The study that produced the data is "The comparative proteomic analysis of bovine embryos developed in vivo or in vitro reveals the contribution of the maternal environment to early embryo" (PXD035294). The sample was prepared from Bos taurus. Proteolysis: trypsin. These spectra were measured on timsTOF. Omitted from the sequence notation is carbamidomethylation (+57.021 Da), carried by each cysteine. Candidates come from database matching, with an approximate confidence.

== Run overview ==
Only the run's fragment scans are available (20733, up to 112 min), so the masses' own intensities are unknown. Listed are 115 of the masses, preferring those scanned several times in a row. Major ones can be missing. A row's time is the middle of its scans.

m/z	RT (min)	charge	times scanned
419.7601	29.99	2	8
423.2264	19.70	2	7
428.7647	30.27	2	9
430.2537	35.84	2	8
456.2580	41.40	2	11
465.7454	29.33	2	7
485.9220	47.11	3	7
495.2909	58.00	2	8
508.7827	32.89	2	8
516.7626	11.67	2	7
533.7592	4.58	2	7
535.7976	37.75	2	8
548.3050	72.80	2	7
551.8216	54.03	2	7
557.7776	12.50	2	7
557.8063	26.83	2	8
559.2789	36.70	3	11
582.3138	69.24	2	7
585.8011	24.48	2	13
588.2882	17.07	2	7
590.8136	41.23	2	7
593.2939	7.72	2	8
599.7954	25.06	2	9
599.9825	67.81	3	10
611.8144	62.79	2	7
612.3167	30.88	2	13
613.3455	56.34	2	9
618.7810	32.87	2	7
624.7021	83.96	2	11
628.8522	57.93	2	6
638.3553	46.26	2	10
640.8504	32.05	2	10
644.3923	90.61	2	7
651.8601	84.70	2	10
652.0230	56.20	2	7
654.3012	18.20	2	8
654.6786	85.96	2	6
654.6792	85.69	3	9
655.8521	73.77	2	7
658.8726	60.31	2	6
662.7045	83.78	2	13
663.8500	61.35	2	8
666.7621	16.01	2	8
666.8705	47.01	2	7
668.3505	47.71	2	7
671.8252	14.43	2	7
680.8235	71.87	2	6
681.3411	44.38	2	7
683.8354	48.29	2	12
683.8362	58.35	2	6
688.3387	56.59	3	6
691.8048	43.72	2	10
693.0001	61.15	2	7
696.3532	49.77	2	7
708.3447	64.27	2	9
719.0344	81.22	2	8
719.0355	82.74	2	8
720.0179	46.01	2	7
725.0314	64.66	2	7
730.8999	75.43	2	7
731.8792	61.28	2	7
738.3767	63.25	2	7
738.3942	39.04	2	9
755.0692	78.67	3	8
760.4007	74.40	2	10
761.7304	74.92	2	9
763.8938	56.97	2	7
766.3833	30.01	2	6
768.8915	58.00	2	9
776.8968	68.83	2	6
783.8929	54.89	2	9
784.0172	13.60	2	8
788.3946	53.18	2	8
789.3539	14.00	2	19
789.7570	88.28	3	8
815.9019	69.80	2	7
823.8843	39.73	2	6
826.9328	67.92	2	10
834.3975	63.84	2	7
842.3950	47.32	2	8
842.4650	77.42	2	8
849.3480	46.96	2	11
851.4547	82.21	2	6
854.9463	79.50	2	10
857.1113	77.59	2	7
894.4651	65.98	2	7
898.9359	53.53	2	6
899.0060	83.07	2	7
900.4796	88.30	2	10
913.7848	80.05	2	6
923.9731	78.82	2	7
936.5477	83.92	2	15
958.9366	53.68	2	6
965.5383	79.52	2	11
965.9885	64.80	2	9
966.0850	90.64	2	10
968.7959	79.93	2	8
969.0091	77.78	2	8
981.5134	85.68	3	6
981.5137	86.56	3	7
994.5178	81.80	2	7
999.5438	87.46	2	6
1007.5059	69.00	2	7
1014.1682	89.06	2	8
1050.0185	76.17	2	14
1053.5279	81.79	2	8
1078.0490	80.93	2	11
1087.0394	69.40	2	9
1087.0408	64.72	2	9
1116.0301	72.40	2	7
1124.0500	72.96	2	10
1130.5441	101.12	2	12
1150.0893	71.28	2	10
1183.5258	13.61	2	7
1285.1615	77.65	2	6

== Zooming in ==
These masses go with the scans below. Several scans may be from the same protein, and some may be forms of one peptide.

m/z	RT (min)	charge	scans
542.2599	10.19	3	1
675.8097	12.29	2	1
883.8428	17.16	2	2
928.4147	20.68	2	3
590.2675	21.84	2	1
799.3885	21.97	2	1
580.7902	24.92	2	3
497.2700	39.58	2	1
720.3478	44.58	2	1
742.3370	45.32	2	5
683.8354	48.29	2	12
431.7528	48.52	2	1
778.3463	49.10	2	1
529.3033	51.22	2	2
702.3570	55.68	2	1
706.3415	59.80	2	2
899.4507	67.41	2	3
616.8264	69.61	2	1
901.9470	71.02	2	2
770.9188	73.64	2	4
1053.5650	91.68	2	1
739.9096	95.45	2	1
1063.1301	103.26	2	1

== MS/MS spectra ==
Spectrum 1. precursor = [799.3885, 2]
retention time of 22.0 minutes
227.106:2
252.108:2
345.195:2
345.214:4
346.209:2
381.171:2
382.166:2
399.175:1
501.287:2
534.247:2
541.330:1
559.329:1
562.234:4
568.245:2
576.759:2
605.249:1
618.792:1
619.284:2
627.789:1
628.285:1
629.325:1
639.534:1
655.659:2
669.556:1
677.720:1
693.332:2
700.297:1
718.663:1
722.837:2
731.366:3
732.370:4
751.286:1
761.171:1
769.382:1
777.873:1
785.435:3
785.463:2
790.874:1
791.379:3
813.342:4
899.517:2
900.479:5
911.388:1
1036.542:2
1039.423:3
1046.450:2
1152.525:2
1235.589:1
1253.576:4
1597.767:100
Fragment assignments: y3 +PTK (345.214), y7 (785.435), y9 +HN (1036.542), b2 +HN (252.108), b3 +F (399.175), b4 +Y (562.234), b6 +HN (813.342), b8 +PE (1039.423), b9 +L (1152.525), b9^2+ (576.759), b10 +T (1253.576), y5-H2O (541.330), b3-H2O (381.171), b9-NH3^2+ (568.245), a4 (534.247), prec-NH3^2+ (790.874), prec (1597.767)
Candidate sequences:
* HNFYHNPELTPTK - 99%
From: ATP synthase F(0) complex subunit 8 (MT-ATP8, P03929)

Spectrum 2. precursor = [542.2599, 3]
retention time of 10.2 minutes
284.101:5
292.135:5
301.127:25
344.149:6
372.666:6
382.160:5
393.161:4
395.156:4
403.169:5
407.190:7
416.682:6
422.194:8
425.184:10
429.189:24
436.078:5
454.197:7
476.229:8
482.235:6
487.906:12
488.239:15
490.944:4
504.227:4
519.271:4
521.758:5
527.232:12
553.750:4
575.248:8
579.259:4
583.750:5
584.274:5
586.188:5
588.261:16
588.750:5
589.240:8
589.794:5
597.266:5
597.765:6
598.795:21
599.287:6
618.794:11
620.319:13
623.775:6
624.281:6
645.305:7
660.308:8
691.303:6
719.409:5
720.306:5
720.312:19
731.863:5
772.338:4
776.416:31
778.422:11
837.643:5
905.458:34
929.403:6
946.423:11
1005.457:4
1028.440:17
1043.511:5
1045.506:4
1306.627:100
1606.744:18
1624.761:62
Fragment assignments: y5 (519.271), y6 +T (620.319), y8 +GV (776.416), y9 +E (905.458), y10^2+ +H (521.758), y12^2+ +PG (598.795), y14^3+ +HQ (487.906), b2 +YH (301.127), b3 +Q (429.189), b5^2+ +PG (292.135), b6 +H (720.312), b7^2+ +E (425.184), b9 +GV (1005.457), b10^2+ +T (553.750), b11^2+ +S (597.266), y12-H2O^2+ (589.794), y13-H2O (1306.627), b11-H2O^2+ (588.261), b11-NH3^2+ (588.750), b12-H2O^2+ (623.775), b12-NH3^2+ (624.281), prec (1624.761), y14^3+ M+1 (488.239), b11^2+ M+1 (597.765)
Candidate sequences:
* YHQPGHEGVTSAVDK - 99%
From: CD151 antigen (CD151, Q3ZBH3)

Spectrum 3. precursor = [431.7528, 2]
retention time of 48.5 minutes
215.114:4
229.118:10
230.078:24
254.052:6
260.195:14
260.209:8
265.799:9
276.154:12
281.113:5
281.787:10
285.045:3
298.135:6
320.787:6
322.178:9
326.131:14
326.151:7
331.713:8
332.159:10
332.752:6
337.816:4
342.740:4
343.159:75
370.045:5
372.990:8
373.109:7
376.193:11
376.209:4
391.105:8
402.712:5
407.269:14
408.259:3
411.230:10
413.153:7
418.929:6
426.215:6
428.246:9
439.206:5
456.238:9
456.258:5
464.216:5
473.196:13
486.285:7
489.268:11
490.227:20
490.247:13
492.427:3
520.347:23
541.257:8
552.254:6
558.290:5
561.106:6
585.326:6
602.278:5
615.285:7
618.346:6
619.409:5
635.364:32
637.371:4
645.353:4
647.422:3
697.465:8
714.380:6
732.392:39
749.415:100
Fragment assignments: y2 +LK (260.195), y3 +F (407.269), y4 +L (520.347), y5 +D (635.364), y6 +N (749.415), b3 +LND (343.159), b4 +L (456.238), y5-NH3 (618.346), y6-NH3 (732.392), b3-NH3 (326.131), a4 (428.246), int DL (229.118), int DLFL (489.268), int NDLF (490.227)
Candidate sequences:
* LNDLFLK - 98%
From: Leucine-rich PPR motif-containing protein, mitochondrial (LRPPRC, A0AAA9SR44)

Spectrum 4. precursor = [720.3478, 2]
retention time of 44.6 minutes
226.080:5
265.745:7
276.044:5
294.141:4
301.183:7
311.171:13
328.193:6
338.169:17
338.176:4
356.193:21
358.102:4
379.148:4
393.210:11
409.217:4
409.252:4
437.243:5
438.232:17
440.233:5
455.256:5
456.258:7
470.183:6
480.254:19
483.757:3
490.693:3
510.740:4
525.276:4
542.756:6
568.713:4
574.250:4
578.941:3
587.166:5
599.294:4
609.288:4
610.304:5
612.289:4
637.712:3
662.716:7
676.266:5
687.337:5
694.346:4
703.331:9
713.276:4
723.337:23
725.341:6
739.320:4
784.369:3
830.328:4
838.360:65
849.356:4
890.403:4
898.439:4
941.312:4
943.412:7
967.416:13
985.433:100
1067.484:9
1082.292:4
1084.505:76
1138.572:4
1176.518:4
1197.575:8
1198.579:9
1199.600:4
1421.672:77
Fragment assignments: y3 +YAR (409.217), y4 +A (480.254), y5 +E (609.288), y6 +N (723.337), y7 +D (838.360), y8 +F (985.433), y9 +V (1084.505), y9^2+ (542.756), y10 +I (1197.575), y10^2+ (599.294), b3 +QNI (356.193), b4 +V (455.256), y8-H2O (967.416), y9-NH3 (1067.484), b2-NH3 (226.080), b3-H2O (338.176), b4-H2O (437.243), b4-NH3 (438.232), b8-NH3 (943.412), b10-H2O (1176.518), a3 (328.193), y10 M+1 (1198.579)
Candidate sequences:
* QNIVFDNEAYAR - 99%
From: Leucine-rich PPR motif-containing protein, mitochondrial (LRPPRC, A0AAA9SR44)

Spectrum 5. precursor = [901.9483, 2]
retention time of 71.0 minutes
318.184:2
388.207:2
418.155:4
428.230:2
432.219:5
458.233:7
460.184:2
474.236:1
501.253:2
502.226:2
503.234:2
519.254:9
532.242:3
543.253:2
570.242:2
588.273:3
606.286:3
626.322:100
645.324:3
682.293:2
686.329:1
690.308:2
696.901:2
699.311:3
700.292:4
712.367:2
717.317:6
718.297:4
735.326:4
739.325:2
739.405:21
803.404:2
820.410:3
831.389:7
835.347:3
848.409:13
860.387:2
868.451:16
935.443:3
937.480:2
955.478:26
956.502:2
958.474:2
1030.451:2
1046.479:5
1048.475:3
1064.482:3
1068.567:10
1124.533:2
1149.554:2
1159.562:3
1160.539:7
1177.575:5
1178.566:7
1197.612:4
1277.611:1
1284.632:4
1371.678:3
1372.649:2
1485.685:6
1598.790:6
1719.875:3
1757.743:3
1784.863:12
Fragment assignments: y4 (458.233), y6 +PA (626.322), y7 +L (739.405), y8 +E (868.451), y9 +S (955.478), y10 +L (1068.567), y11 +E (1197.612), y12 +S (1284.632), y13 +S (1371.678), y13^2+ (686.329), y15 +LN (1598.790), b3 +GFL (318.184), b4 +N (432.219), b5 +S (519.254), b6 +S (606.286), b7 +E (735.326), b8 +L (848.409), b9 +S (935.443), b10 +E (1064.482), b11 +L (1177.575), y9-H2O (937.480), b5-NH3 (502.226), b6-H2O (588.273), b7-H2O (717.317), b7-NH3 (718.297), b8-NH3 (831.389), b10-H2O (1046.479), b11-H2O (1159.562), b11-NH3 (1160.539), a8 (820.410), int NSSE (418.155)
Candidate sequences:
* GFLNSSELSELPAGPER - 99%
From: Elongation factor Ts, mitochondrial (TSFM, P43896)

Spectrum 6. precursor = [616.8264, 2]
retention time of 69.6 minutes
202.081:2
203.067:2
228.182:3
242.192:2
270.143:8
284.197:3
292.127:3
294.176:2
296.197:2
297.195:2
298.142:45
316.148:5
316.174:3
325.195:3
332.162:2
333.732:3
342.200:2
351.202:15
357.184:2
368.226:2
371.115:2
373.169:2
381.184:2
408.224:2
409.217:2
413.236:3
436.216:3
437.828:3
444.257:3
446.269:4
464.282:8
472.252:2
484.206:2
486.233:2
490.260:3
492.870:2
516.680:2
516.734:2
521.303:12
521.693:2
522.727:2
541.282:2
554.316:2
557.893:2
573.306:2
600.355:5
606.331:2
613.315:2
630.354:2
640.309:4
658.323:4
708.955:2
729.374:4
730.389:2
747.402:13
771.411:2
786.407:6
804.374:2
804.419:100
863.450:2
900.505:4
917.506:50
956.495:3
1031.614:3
Fragment assignments: y2 +FK (294.176), y3 +G (351.202), y4 +L (464.282), y5 +G (521.303), y7 +EP (747.402), y8 +G (804.419), y9 +L (917.506), b2 +DS (203.067), b3 +L (316.148), y7-H2O (729.374), y8-H2O (786.407), b3-H2O (298.142), int LLG (284.197), int LLGE (413.236), int PGLGF (472.252)
Candidate sequences:
* DSLLGEPGLGFK - 99%
From: Short-chain specific acyl-CoA dehydrogenase, mitochondrial (ACADS, Q3ZBF6)

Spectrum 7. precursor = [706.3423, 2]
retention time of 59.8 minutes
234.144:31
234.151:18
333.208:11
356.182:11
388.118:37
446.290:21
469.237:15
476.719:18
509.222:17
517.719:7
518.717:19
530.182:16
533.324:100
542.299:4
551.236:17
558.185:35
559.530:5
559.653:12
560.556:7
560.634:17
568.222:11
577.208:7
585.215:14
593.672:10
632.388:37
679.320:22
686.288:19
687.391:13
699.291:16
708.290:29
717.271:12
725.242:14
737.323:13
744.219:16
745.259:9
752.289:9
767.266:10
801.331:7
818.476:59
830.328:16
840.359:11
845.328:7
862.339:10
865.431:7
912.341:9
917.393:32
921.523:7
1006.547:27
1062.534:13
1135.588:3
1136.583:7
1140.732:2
Fragment assignments: y2 +SK (234.144), y3 +V (333.208), y4 +L (446.290), y5 +S (533.324), y6 +V (632.388), y7 +W (818.476), y9 +ST (1006.547), y10 +E (1135.588), b3-H2O (388.118)
Candidate sequences:
* EM[Oxidation]ESTWVSLVSK - 99%
From: Pre-mRNA-splicing factor SPF27 (BCAS2, Q5E9D4)

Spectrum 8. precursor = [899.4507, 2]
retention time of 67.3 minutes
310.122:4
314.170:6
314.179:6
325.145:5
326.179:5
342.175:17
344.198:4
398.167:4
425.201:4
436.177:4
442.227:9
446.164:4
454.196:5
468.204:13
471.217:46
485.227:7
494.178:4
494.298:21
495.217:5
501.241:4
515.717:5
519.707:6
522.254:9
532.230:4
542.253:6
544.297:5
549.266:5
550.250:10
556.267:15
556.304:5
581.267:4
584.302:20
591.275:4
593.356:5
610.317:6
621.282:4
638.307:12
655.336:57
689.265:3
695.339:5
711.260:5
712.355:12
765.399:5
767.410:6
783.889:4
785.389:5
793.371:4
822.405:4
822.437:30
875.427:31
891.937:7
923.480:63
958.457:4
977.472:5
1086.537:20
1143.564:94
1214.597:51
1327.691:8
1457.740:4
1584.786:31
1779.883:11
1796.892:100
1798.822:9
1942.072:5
Fragment assignments: y4 (494.298), y5 +V (593.356), y8 +GGD (822.437), y9 +T (923.480), y10 +Y (1086.537), y11 +G (1143.564), y12 +A (1214.597), y13 +L (1327.691), y15 +QE (1584.786), b3 +VNQ (342.175), b4 +E (471.217), b5 +L (584.302), b6 +A (655.336), b7 +G (712.355), b8 +Y (875.427), y15-H2O^2+ (783.889), b3-NH3 (325.145), b4-NH3 (454.196), b6-NH3 (638.307), b7-NH3 (695.339), b9-H2O (958.457), a3 (314.179), a5 (556.304), int ELA (314.170), int QELA (442.227)
Candidate sequences:
* VNQELAGYTGGDVSFLK - 99%
From: Sorting and assembly machinery component 50 homolog (SAMM50, Q2HJ55)

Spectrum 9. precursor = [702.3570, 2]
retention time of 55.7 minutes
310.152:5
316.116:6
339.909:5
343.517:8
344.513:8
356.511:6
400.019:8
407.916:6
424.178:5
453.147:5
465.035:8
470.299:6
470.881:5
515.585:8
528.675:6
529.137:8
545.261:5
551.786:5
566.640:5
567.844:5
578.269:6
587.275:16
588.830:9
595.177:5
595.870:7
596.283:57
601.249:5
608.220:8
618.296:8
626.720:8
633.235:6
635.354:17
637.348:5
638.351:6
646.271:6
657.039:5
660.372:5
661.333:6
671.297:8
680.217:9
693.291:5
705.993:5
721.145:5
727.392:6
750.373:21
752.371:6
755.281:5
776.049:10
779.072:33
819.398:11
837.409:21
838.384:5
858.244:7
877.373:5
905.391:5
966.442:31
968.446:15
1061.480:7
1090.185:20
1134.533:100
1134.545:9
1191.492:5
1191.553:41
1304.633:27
Fragment assignments: y5 (635.354), y6 +D (750.373), y7 +S (837.409), y8 +E (966.442), y10 +PA (1134.545), y11 +G (1191.553), y11^2+ (596.283), y12 +L (1304.633), y7-H2O (819.398), y11-H2O^2+ (587.275)
Candidate sequences:
* VLGPAESDEFLAR - 99%
From: Ubiquitin protein ligase E3 component n-recognin 4 (UBR4, A0AAA9TU63)

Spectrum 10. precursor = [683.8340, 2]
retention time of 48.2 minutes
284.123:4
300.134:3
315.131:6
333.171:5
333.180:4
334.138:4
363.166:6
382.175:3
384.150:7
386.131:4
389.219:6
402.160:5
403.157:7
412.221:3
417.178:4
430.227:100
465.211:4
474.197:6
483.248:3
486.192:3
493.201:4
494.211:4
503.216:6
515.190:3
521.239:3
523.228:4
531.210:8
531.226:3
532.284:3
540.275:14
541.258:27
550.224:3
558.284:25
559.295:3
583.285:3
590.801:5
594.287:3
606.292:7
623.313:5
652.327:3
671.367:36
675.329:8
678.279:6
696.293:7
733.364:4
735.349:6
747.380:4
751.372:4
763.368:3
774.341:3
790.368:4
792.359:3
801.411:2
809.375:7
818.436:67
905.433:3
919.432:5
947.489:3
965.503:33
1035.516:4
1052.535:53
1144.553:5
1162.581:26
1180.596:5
Fragment assignments: y3 +GEK (333.180), y4 +P (430.227), y5 +Q (558.284), y6 +L (671.367), y7 +F (818.436), y8 +F (965.503), y9 +S (1052.535), y10 +Q (1180.596), y10^2+ (590.801), b3 +GEQ (315.131), b4 +S (402.160), b6 +FF (696.293), b7 +L (809.375), y4-H2O (412.221), y5-H2O (540.275), y5-NH3 (541.258), y7-NH3 (801.411), y8-H2O (947.489), y9-NH3 (1035.516), y10-H2O (1162.581), b4-H2O (384.150), b5-H2O (531.210), b6-H2O (678.279), b7-NH3 (792.359), b8-H2O (919.432), int PGE (284.123), int QSF (363.166), int SFF (382.175), int FLQ (389.219)
Candidate sequences:
* GEQSFFLQPGEK - 99%
From: Major vault protein (MVP, Q3SYU9)

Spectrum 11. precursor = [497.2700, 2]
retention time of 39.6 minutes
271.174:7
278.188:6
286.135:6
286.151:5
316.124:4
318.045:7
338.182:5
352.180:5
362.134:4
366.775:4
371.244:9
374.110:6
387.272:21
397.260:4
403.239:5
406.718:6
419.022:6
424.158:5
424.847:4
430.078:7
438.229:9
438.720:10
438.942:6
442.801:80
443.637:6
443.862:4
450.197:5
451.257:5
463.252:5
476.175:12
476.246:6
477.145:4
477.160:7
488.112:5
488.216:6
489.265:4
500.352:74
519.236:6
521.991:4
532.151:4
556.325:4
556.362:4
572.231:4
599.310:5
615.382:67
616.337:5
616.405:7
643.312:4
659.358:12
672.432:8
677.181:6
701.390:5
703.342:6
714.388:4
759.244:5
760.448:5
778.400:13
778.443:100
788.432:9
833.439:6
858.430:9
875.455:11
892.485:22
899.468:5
Fragment assignments: y3 +VIR (387.272), y4 +I (500.352), y5 +D (615.382), y6 +Y (778.443), y7 +N (892.485), y2-NH3 (271.174), y7-NH3 (875.455), y7-NH3^2+ (438.229), b3-NH3 (362.134), b4-H2O (476.175), b4-NH3 (477.160)
Candidate sequences:
* TNYDIVIR - 99%
From: Pumilio homolog 3 (PUM3, A0AAA9TAH2)

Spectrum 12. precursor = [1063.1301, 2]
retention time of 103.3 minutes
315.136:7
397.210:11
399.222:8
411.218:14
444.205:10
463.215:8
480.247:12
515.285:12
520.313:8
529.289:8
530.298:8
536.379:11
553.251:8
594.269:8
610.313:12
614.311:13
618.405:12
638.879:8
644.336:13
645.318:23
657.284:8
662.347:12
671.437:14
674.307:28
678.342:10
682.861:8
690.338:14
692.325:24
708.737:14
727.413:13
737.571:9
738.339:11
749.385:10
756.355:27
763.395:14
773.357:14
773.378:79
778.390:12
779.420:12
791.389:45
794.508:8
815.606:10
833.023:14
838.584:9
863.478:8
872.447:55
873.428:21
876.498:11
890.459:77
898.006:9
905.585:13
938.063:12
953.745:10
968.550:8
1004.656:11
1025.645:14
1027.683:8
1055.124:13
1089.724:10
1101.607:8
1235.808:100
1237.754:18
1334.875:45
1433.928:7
Fragment assignments: y7 (671.437), y12 (1235.808), y12^2+ (618.405), y13 +V (1334.875), y14 +V (1433.928), b4 (463.215), b6 +QT (692.325), b7 +V (791.389), b8 +V (890.459), b6-H2O (674.307), b7-H2O (773.378), b8-H2O (872.447), b8-NH3 (873.428), a7 (763.395), int DQTV (444.205)
Candidate sequences:
* AYLDQTVVPILLQGLAVLAK - 90%
From: Protein dpy-30 homolog (DPY30, Q2NKU6)

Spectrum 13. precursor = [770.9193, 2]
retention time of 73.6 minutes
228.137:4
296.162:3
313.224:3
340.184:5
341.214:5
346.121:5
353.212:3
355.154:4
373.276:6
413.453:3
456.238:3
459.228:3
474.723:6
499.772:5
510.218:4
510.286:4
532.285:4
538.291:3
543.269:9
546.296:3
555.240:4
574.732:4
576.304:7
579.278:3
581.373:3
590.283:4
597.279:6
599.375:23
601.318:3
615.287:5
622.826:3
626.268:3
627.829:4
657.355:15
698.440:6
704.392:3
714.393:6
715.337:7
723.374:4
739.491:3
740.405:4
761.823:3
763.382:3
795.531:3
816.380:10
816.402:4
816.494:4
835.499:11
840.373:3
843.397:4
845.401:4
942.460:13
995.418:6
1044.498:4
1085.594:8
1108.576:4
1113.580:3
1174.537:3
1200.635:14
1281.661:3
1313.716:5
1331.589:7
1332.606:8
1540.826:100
Fragment assignments: y3 +LIK (373.276), y5 +PE (599.375), y6 +V (698.440), y7 +H (835.499), y9 +SY (1085.594), y10 +D (1200.635), y11 +L (1313.716), y11^2+ (657.355), b2 +NL (228.137), b3 +L (341.214), b4 +D (456.238), b5 +S (543.269), b7 +YH (843.397), b8 +V (942.460), b11 +PEL (1281.661), y5-H2O (581.373), a3 (313.224), prec (1540.826), int PEL (340.184)
Candidate sequences:
* NLLDSYHVPELIK - 99%
From: Leucine-rich PPR motif-containing protein, mitochondrial (LRPPRC, A0AAA9SR44)

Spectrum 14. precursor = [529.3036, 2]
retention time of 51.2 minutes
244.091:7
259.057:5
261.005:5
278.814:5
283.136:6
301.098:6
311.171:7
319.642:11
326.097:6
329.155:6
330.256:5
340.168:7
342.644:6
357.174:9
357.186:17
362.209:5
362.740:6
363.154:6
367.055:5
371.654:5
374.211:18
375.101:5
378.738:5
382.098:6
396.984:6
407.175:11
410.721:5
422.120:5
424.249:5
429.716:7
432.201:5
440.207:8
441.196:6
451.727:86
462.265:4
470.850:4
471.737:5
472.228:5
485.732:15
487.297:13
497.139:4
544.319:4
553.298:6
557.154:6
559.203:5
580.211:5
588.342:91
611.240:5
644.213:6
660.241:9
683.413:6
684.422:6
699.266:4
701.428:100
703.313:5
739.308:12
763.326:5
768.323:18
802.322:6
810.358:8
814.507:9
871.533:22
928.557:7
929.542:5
Fragment assignments: y4 (374.211), y5 +L (487.297), y6 +T (588.342), y7 +L (701.428), y8 +L (814.507), y9 +G (871.533), y10 +G (928.557), b3 +EGG (244.091), b4 +L (357.174), y4-NH3 (357.186), y7-H2O (683.413), b6-H2O (553.298)
Candidate sequences:
* EGGLLTLAGAR - 99%
From: Dihydropteridine reductase (QDPR, Q3T0Z7)

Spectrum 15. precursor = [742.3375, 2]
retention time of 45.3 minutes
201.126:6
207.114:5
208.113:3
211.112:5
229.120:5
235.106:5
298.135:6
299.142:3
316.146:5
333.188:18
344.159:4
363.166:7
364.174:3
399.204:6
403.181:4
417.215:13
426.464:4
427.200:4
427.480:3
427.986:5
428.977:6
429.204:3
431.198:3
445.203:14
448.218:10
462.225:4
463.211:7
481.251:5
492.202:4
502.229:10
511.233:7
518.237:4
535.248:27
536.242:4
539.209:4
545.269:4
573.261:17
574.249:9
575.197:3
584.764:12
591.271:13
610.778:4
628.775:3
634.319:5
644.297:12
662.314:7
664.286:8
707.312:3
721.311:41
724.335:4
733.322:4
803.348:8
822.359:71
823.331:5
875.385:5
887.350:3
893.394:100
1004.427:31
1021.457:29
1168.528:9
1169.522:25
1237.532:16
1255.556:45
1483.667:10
Fragment assignments: y2 +WK (333.188), y3 +D (448.218), y4 +S (535.248), y5 +E (664.286), y6 +G (721.311), y7 +T (822.359), y8 +A (893.394), y9 +Q (1021.457), y9^2+ (511.233), y10 +F (1168.528), y10^2+ (584.764), y11 +S (1255.556), b2 +EV (229.120), b3 +S (316.146), b4 +F (463.211), b5 +Q (591.271), b6 +A (662.314), y3-NH3 (431.198), y8-H2O (875.385), y9-NH3 (1004.427), y9-H2O^2+ (502.229), y11-H2O (1237.532), b2-H2O (211.112), b3-H2O (298.135), b4-H2O (445.203), b5-H2O (573.261), b5-NH3 (574.249), b6-H2O (644.297), b8-NH3 (803.348), a2 (201.126), a6 (634.319), prec-H2O^2+ (733.322), prec (1483.667), int SF (235.106), int SFQ (363.166)
Candidate sequences:
* EVSFQATGESDWK - 99%
From: Complement component 1 Q subcomponent-binding protein, mitochondrial (C1QBP, Q3T0B6)

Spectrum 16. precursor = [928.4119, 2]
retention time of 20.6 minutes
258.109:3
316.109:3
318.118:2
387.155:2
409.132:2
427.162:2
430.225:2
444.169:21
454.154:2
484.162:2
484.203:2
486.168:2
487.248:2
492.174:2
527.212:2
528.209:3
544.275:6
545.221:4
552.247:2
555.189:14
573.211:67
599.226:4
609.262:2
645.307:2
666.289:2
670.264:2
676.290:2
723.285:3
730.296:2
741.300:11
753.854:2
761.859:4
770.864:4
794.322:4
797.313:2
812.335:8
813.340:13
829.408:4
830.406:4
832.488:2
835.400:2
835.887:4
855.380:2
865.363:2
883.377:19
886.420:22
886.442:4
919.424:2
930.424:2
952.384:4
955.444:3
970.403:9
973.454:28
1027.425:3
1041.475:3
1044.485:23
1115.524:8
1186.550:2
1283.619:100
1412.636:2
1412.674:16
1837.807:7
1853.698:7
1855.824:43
Fragment assignments: y4 (430.225), y5 +G (487.248), y6 +G (544.275), y7 +T (645.307), y9 +PS (829.408), y10 +G (886.420), y11 +S (973.454), y12 +A (1044.485), y13 +A (1115.524), y14 +A (1186.550), y15 +P (1283.619), y16 +E (1412.674), y17^2+ +Q (770.864), b3 +DAE (316.109), b4 +Q (444.169), b5 +E (573.211), b6 +P (670.264), b7 +A (741.300), b8 +A (812.335), b9 +A (883.377), b10 +S (970.403), b11 +G (1027.425), y11-H2O (955.444), y17-H2O^2+ (761.859), b7-H2O (723.285), b8-H2O (794.322), b9-H2O (865.363), b10-H2O (952.384), a5 (545.221), a9 (855.380), prec-H2O^2+ (919.424), prec (1855.824), int EQ (258.109), int EQEP (484.203)
Candidate sequences:
* DAEQEPAAASGPSTGGDAPK - 99%
From: Brain acid soluble protein 1 (BASP1, P80724)

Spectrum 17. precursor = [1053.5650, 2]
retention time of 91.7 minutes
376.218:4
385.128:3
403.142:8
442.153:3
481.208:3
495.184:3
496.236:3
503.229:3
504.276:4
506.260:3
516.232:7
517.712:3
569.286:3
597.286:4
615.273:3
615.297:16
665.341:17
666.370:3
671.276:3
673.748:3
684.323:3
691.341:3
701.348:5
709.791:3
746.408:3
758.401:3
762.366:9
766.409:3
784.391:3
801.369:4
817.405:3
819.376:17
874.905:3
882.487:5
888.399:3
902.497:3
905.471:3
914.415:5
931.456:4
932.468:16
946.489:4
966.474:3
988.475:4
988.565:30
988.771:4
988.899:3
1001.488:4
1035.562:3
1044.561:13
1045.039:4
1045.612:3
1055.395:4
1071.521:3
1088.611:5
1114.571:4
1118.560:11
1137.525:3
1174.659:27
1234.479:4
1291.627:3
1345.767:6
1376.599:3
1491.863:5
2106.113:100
Fragment assignments: y4 (376.218), y7 +TST (665.341), y10 +PLI (988.565), y12 +SV (1174.659), y15 +FGI (1491.863), y19^2+ (946.489), b5 (516.232), b6 +V (615.297), b7 +F (762.366), b8 +G (819.376), b9 +I (932.468), b11 +SV (1118.560), b6-H2O (597.286), b8-H2O (801.369), b10-H2O (1001.488), prec-H2O^2+ (1044.561), prec-NH3^2+ (1045.039), prec (2106.113), int TGED (403.142)
Candidate sequences:
* LTGEDVFGISVPLITSTTGAK - 90%
From: Tyrosine--tRNA ligase (YARS2, F6RX18)

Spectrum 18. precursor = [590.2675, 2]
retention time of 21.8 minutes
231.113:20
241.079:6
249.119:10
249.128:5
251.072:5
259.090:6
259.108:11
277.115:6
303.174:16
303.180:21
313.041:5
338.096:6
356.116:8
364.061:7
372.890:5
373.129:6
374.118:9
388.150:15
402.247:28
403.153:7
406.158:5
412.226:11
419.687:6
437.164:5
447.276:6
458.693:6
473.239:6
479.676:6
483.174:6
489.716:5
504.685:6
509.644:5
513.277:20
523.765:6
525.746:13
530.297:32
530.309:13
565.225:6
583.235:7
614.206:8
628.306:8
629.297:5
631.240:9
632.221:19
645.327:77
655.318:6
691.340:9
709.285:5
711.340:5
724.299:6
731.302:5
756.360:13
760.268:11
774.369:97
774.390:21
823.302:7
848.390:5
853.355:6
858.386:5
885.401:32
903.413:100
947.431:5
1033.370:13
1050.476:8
Fragment assignments: y3 +AGR (303.180), y4 +V (402.247), y5 +Q (530.309), y6 +D (645.327), y7 +E (774.369), y8 +E (903.413), y9 +F (1050.476), y9^2+ (525.746), b2 +EF (277.115), b3 +E (406.158), y5-NH3 (513.277), y6-NH3 (628.306), y7-H2O (756.360), y8-H2O (885.401), b2-H2O (259.108), b3-H2O (388.150), b5-H2O (632.221), b6-H2O (760.268), a2 (249.128), int EE-H2O (241.079), int EE (259.090), int EED (374.118)
Candidate sequences:
* EFEEDQVAGR - 99%
From: U3 small nucleolar RNA-interacting protein 2 (RRP9, A0A3Q1NCN2)

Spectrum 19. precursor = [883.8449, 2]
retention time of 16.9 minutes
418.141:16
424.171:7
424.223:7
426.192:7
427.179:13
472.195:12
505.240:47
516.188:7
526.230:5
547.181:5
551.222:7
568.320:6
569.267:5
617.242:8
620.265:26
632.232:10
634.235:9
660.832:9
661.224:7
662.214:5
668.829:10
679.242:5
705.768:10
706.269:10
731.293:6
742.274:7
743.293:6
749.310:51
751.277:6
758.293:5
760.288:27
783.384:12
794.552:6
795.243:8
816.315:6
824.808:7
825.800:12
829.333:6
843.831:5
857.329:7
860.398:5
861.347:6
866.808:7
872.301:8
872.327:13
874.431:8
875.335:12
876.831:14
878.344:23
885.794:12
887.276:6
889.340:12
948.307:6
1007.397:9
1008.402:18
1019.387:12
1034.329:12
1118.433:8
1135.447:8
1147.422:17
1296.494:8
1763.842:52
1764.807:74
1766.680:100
Fragment assignments: y4 (505.240), y5 +D (620.265), y6 +E (749.310), y7 +E (878.344), y8 +E (1007.397), y9 +Q (1135.447), b4 (472.195), b5 +C (632.232), b6 +Q (760.288), b7 +E (889.340), b9 +EE (1147.422), y6-H2O (731.293), y9-NH3 (1118.433), b6-H2O (742.274), b7-NH3 (872.301), prec-NH3^2+ (875.335), prec (1766.680), int QEEE (516.188), int CQEE (547.181)
Candidate sequences:
* EDLNCQEEEDPM[Oxidation]NK - 99%
From: Eukaryotic translation initiation factor 3 subunit G (EIF3G, Q3ZC12)

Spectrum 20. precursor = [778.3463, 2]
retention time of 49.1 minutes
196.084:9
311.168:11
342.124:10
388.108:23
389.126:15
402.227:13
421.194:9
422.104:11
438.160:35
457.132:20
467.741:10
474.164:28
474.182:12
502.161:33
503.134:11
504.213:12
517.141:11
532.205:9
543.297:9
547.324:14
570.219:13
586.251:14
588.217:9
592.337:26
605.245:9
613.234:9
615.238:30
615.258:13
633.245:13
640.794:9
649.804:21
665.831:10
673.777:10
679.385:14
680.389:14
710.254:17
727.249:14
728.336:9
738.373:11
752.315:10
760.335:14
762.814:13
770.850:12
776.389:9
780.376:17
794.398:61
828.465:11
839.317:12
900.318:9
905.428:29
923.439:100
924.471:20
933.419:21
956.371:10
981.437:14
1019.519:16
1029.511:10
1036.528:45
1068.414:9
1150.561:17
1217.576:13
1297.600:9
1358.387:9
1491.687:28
Fragment assignments: y5 (592.337), y6 +S (679.385), y7 +D (794.398), y8 +E (923.439), y9 +L (1036.528), y10 +N (1150.561), y11 +M[Oxidation] (1297.600), b5 (633.245), y7-H2O (776.389), y8-H2O (905.428), y9-NH3 (1019.519), y11-NH3^2+ (640.794), b3-CH4SO (342.124), b3-H2O (388.108), b4-H2O (502.161), b4-NH3 (503.134), b5-H2O (615.238)
Candidate sequences:
* EEM[Oxidation]NLEDSANFIK - 99%
From: Calcium-transporting ATPase (ATP2A2, A0AAA9T933)

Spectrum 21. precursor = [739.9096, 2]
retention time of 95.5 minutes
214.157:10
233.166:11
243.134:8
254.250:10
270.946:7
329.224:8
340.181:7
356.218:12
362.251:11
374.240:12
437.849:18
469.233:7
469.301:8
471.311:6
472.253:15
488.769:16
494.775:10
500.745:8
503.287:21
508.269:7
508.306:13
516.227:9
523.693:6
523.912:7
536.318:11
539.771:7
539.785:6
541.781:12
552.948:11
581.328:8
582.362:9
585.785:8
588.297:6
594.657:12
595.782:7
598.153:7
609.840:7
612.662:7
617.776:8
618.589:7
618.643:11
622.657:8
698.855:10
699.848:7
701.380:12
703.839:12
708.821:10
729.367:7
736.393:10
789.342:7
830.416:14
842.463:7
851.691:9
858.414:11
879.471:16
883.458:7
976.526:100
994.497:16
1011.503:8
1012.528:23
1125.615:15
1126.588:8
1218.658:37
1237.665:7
Fragment assignments: y4 (508.306), y7 +LEE (879.471), y8 +P (976.526), y8^2+ (488.769), y10 +IE (1218.658), y10^2+ (609.840), b3 +LFI (374.240), b4 +E (503.287), b7 +PLE (842.463), a2 (233.166)
Candidate sequences:
* LFIEPLEEFLTK - 99%
From: Conserved oligomeric Golgi complex subunit 3 (COG3, E1BGA6)

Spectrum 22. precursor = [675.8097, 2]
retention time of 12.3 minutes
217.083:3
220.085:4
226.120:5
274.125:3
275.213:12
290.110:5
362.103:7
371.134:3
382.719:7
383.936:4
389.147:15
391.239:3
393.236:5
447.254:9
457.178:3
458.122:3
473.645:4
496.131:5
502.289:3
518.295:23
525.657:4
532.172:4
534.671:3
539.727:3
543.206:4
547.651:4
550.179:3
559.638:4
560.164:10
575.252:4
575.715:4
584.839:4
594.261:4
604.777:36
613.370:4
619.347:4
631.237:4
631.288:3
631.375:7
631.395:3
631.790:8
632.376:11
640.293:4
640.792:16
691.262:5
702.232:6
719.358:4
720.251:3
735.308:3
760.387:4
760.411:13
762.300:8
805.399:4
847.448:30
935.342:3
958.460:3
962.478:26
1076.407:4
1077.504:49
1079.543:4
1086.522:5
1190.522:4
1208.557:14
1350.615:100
Fragment assignments: y2 +KK (275.213), y4 +GD (447.254), y5 +A (518.295), y6 +I (631.375), y7 +E (760.411), y8 +S (847.448), y9 +D (962.478), y10 +D (1077.504), y11 +M (1208.557), y11^2+ (604.777), y12^2+ +A (640.293), b3 +AAM (274.125), b4 +D (389.147), b7 +DSE (720.251), b11 (1076.407), y6-H2O (613.370), y11-H2O (1190.522), y12-H2O^2+ (631.288), y12-NH3^2+ (631.790), b4-H2O (371.134), b7-H2O (702.232), prec (1350.615), int SE (217.083), int MDD (362.103)
Candidate sequences:
* AAMDDSEIAGDKK - 99%
From: MICOS complex subunit MIC60 (IMMT, F1MXX0)

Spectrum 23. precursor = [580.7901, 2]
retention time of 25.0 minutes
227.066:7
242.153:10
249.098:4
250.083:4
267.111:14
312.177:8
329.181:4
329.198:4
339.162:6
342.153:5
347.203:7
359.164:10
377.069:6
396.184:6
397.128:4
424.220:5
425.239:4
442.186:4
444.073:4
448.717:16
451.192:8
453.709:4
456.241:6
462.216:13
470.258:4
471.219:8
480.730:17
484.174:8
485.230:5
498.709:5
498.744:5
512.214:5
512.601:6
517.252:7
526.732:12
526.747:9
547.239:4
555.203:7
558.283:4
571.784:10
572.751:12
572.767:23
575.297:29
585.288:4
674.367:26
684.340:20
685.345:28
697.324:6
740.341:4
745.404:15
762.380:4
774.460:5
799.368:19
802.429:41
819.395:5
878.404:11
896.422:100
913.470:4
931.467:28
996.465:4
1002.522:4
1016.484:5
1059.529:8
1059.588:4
Fragment assignments: y4 (462.216), y5 +L (575.297), y6 +V (674.367), y7 +A (745.404), y8 +G (802.429), y9 +E (931.467), y11 +GA (1059.529), y3-H2O (329.181), y5-NH3 (558.283), y9-H2O (913.470), b11-H2O (996.465), prec-H2O^2+ (571.784)
Candidate sequences:
* TGAEGAVLDEAK - 99%
From: Kinesin-like protein (KIF5B, A0A3Q1MXL6)

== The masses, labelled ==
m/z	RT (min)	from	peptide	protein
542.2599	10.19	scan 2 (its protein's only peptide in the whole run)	YHQPGHEGVTSAVDK	CD151 (rests on one peptide)
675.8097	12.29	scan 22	AAMDDSEIAGDKK	IMMT
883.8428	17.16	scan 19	EDLNCQEEEDPM[Oxidation]NK	EIF3G
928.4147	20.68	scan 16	DAEQEPAAASGPSTGGDAPK	BASP1
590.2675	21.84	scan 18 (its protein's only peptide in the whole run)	EFEEDQVAGR	RRP9 (rests on one peptide)
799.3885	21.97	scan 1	HNFYHNPELTPTK	MT-ATP8
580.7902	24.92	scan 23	TGAEGAVLDEAK	KIF5B
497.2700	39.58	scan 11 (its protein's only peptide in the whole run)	TNYDIVIR	PUM3 (rests on one peptide)
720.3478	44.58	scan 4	QNIVFDNEAYAR	LRPPRC
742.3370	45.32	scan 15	EVSFQATGESDWK	C1QBP
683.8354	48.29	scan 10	GEQSFFLQPGEK	MVP
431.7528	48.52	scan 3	LNDLFLK	LRPPRC
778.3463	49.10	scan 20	EEM[Oxidation]NLEDSANFIK	ATP2A2
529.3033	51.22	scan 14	EGGLLTLAGAR	QDPR
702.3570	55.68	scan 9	VLGPAESDEFLAR	UBR4
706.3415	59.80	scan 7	EM[Oxidation]ESTWVSLVSK	BCAS2
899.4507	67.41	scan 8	VNQELAGYTGGDVSFLK	SAMM50
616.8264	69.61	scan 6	DSLLGEPGLGFK	ACADS
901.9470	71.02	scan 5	GFLNSSELSELPAGPER	TSFM
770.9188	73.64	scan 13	NLLDSYHVPELIK	LRPPRC
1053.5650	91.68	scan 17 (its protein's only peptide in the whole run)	LTGEDVFGISVPLITSTTGAK	YARS2 (rests on one peptide)
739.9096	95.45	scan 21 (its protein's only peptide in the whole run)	LFIEPLEEFLTK	COG3 (rests on one peptide)
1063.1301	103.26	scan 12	AYLDQTVVPILLQGLAVLAK	DPY30

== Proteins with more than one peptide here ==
- Scans 3, 4 and 13: 3 peptides of Leucine-rich PPR motif-containing protein, mitochondrial (LRPPRC, A0AAA9SR44). These scans cover residues 639-651, 1071-1082 and 1361-1367 of its 1404 residues.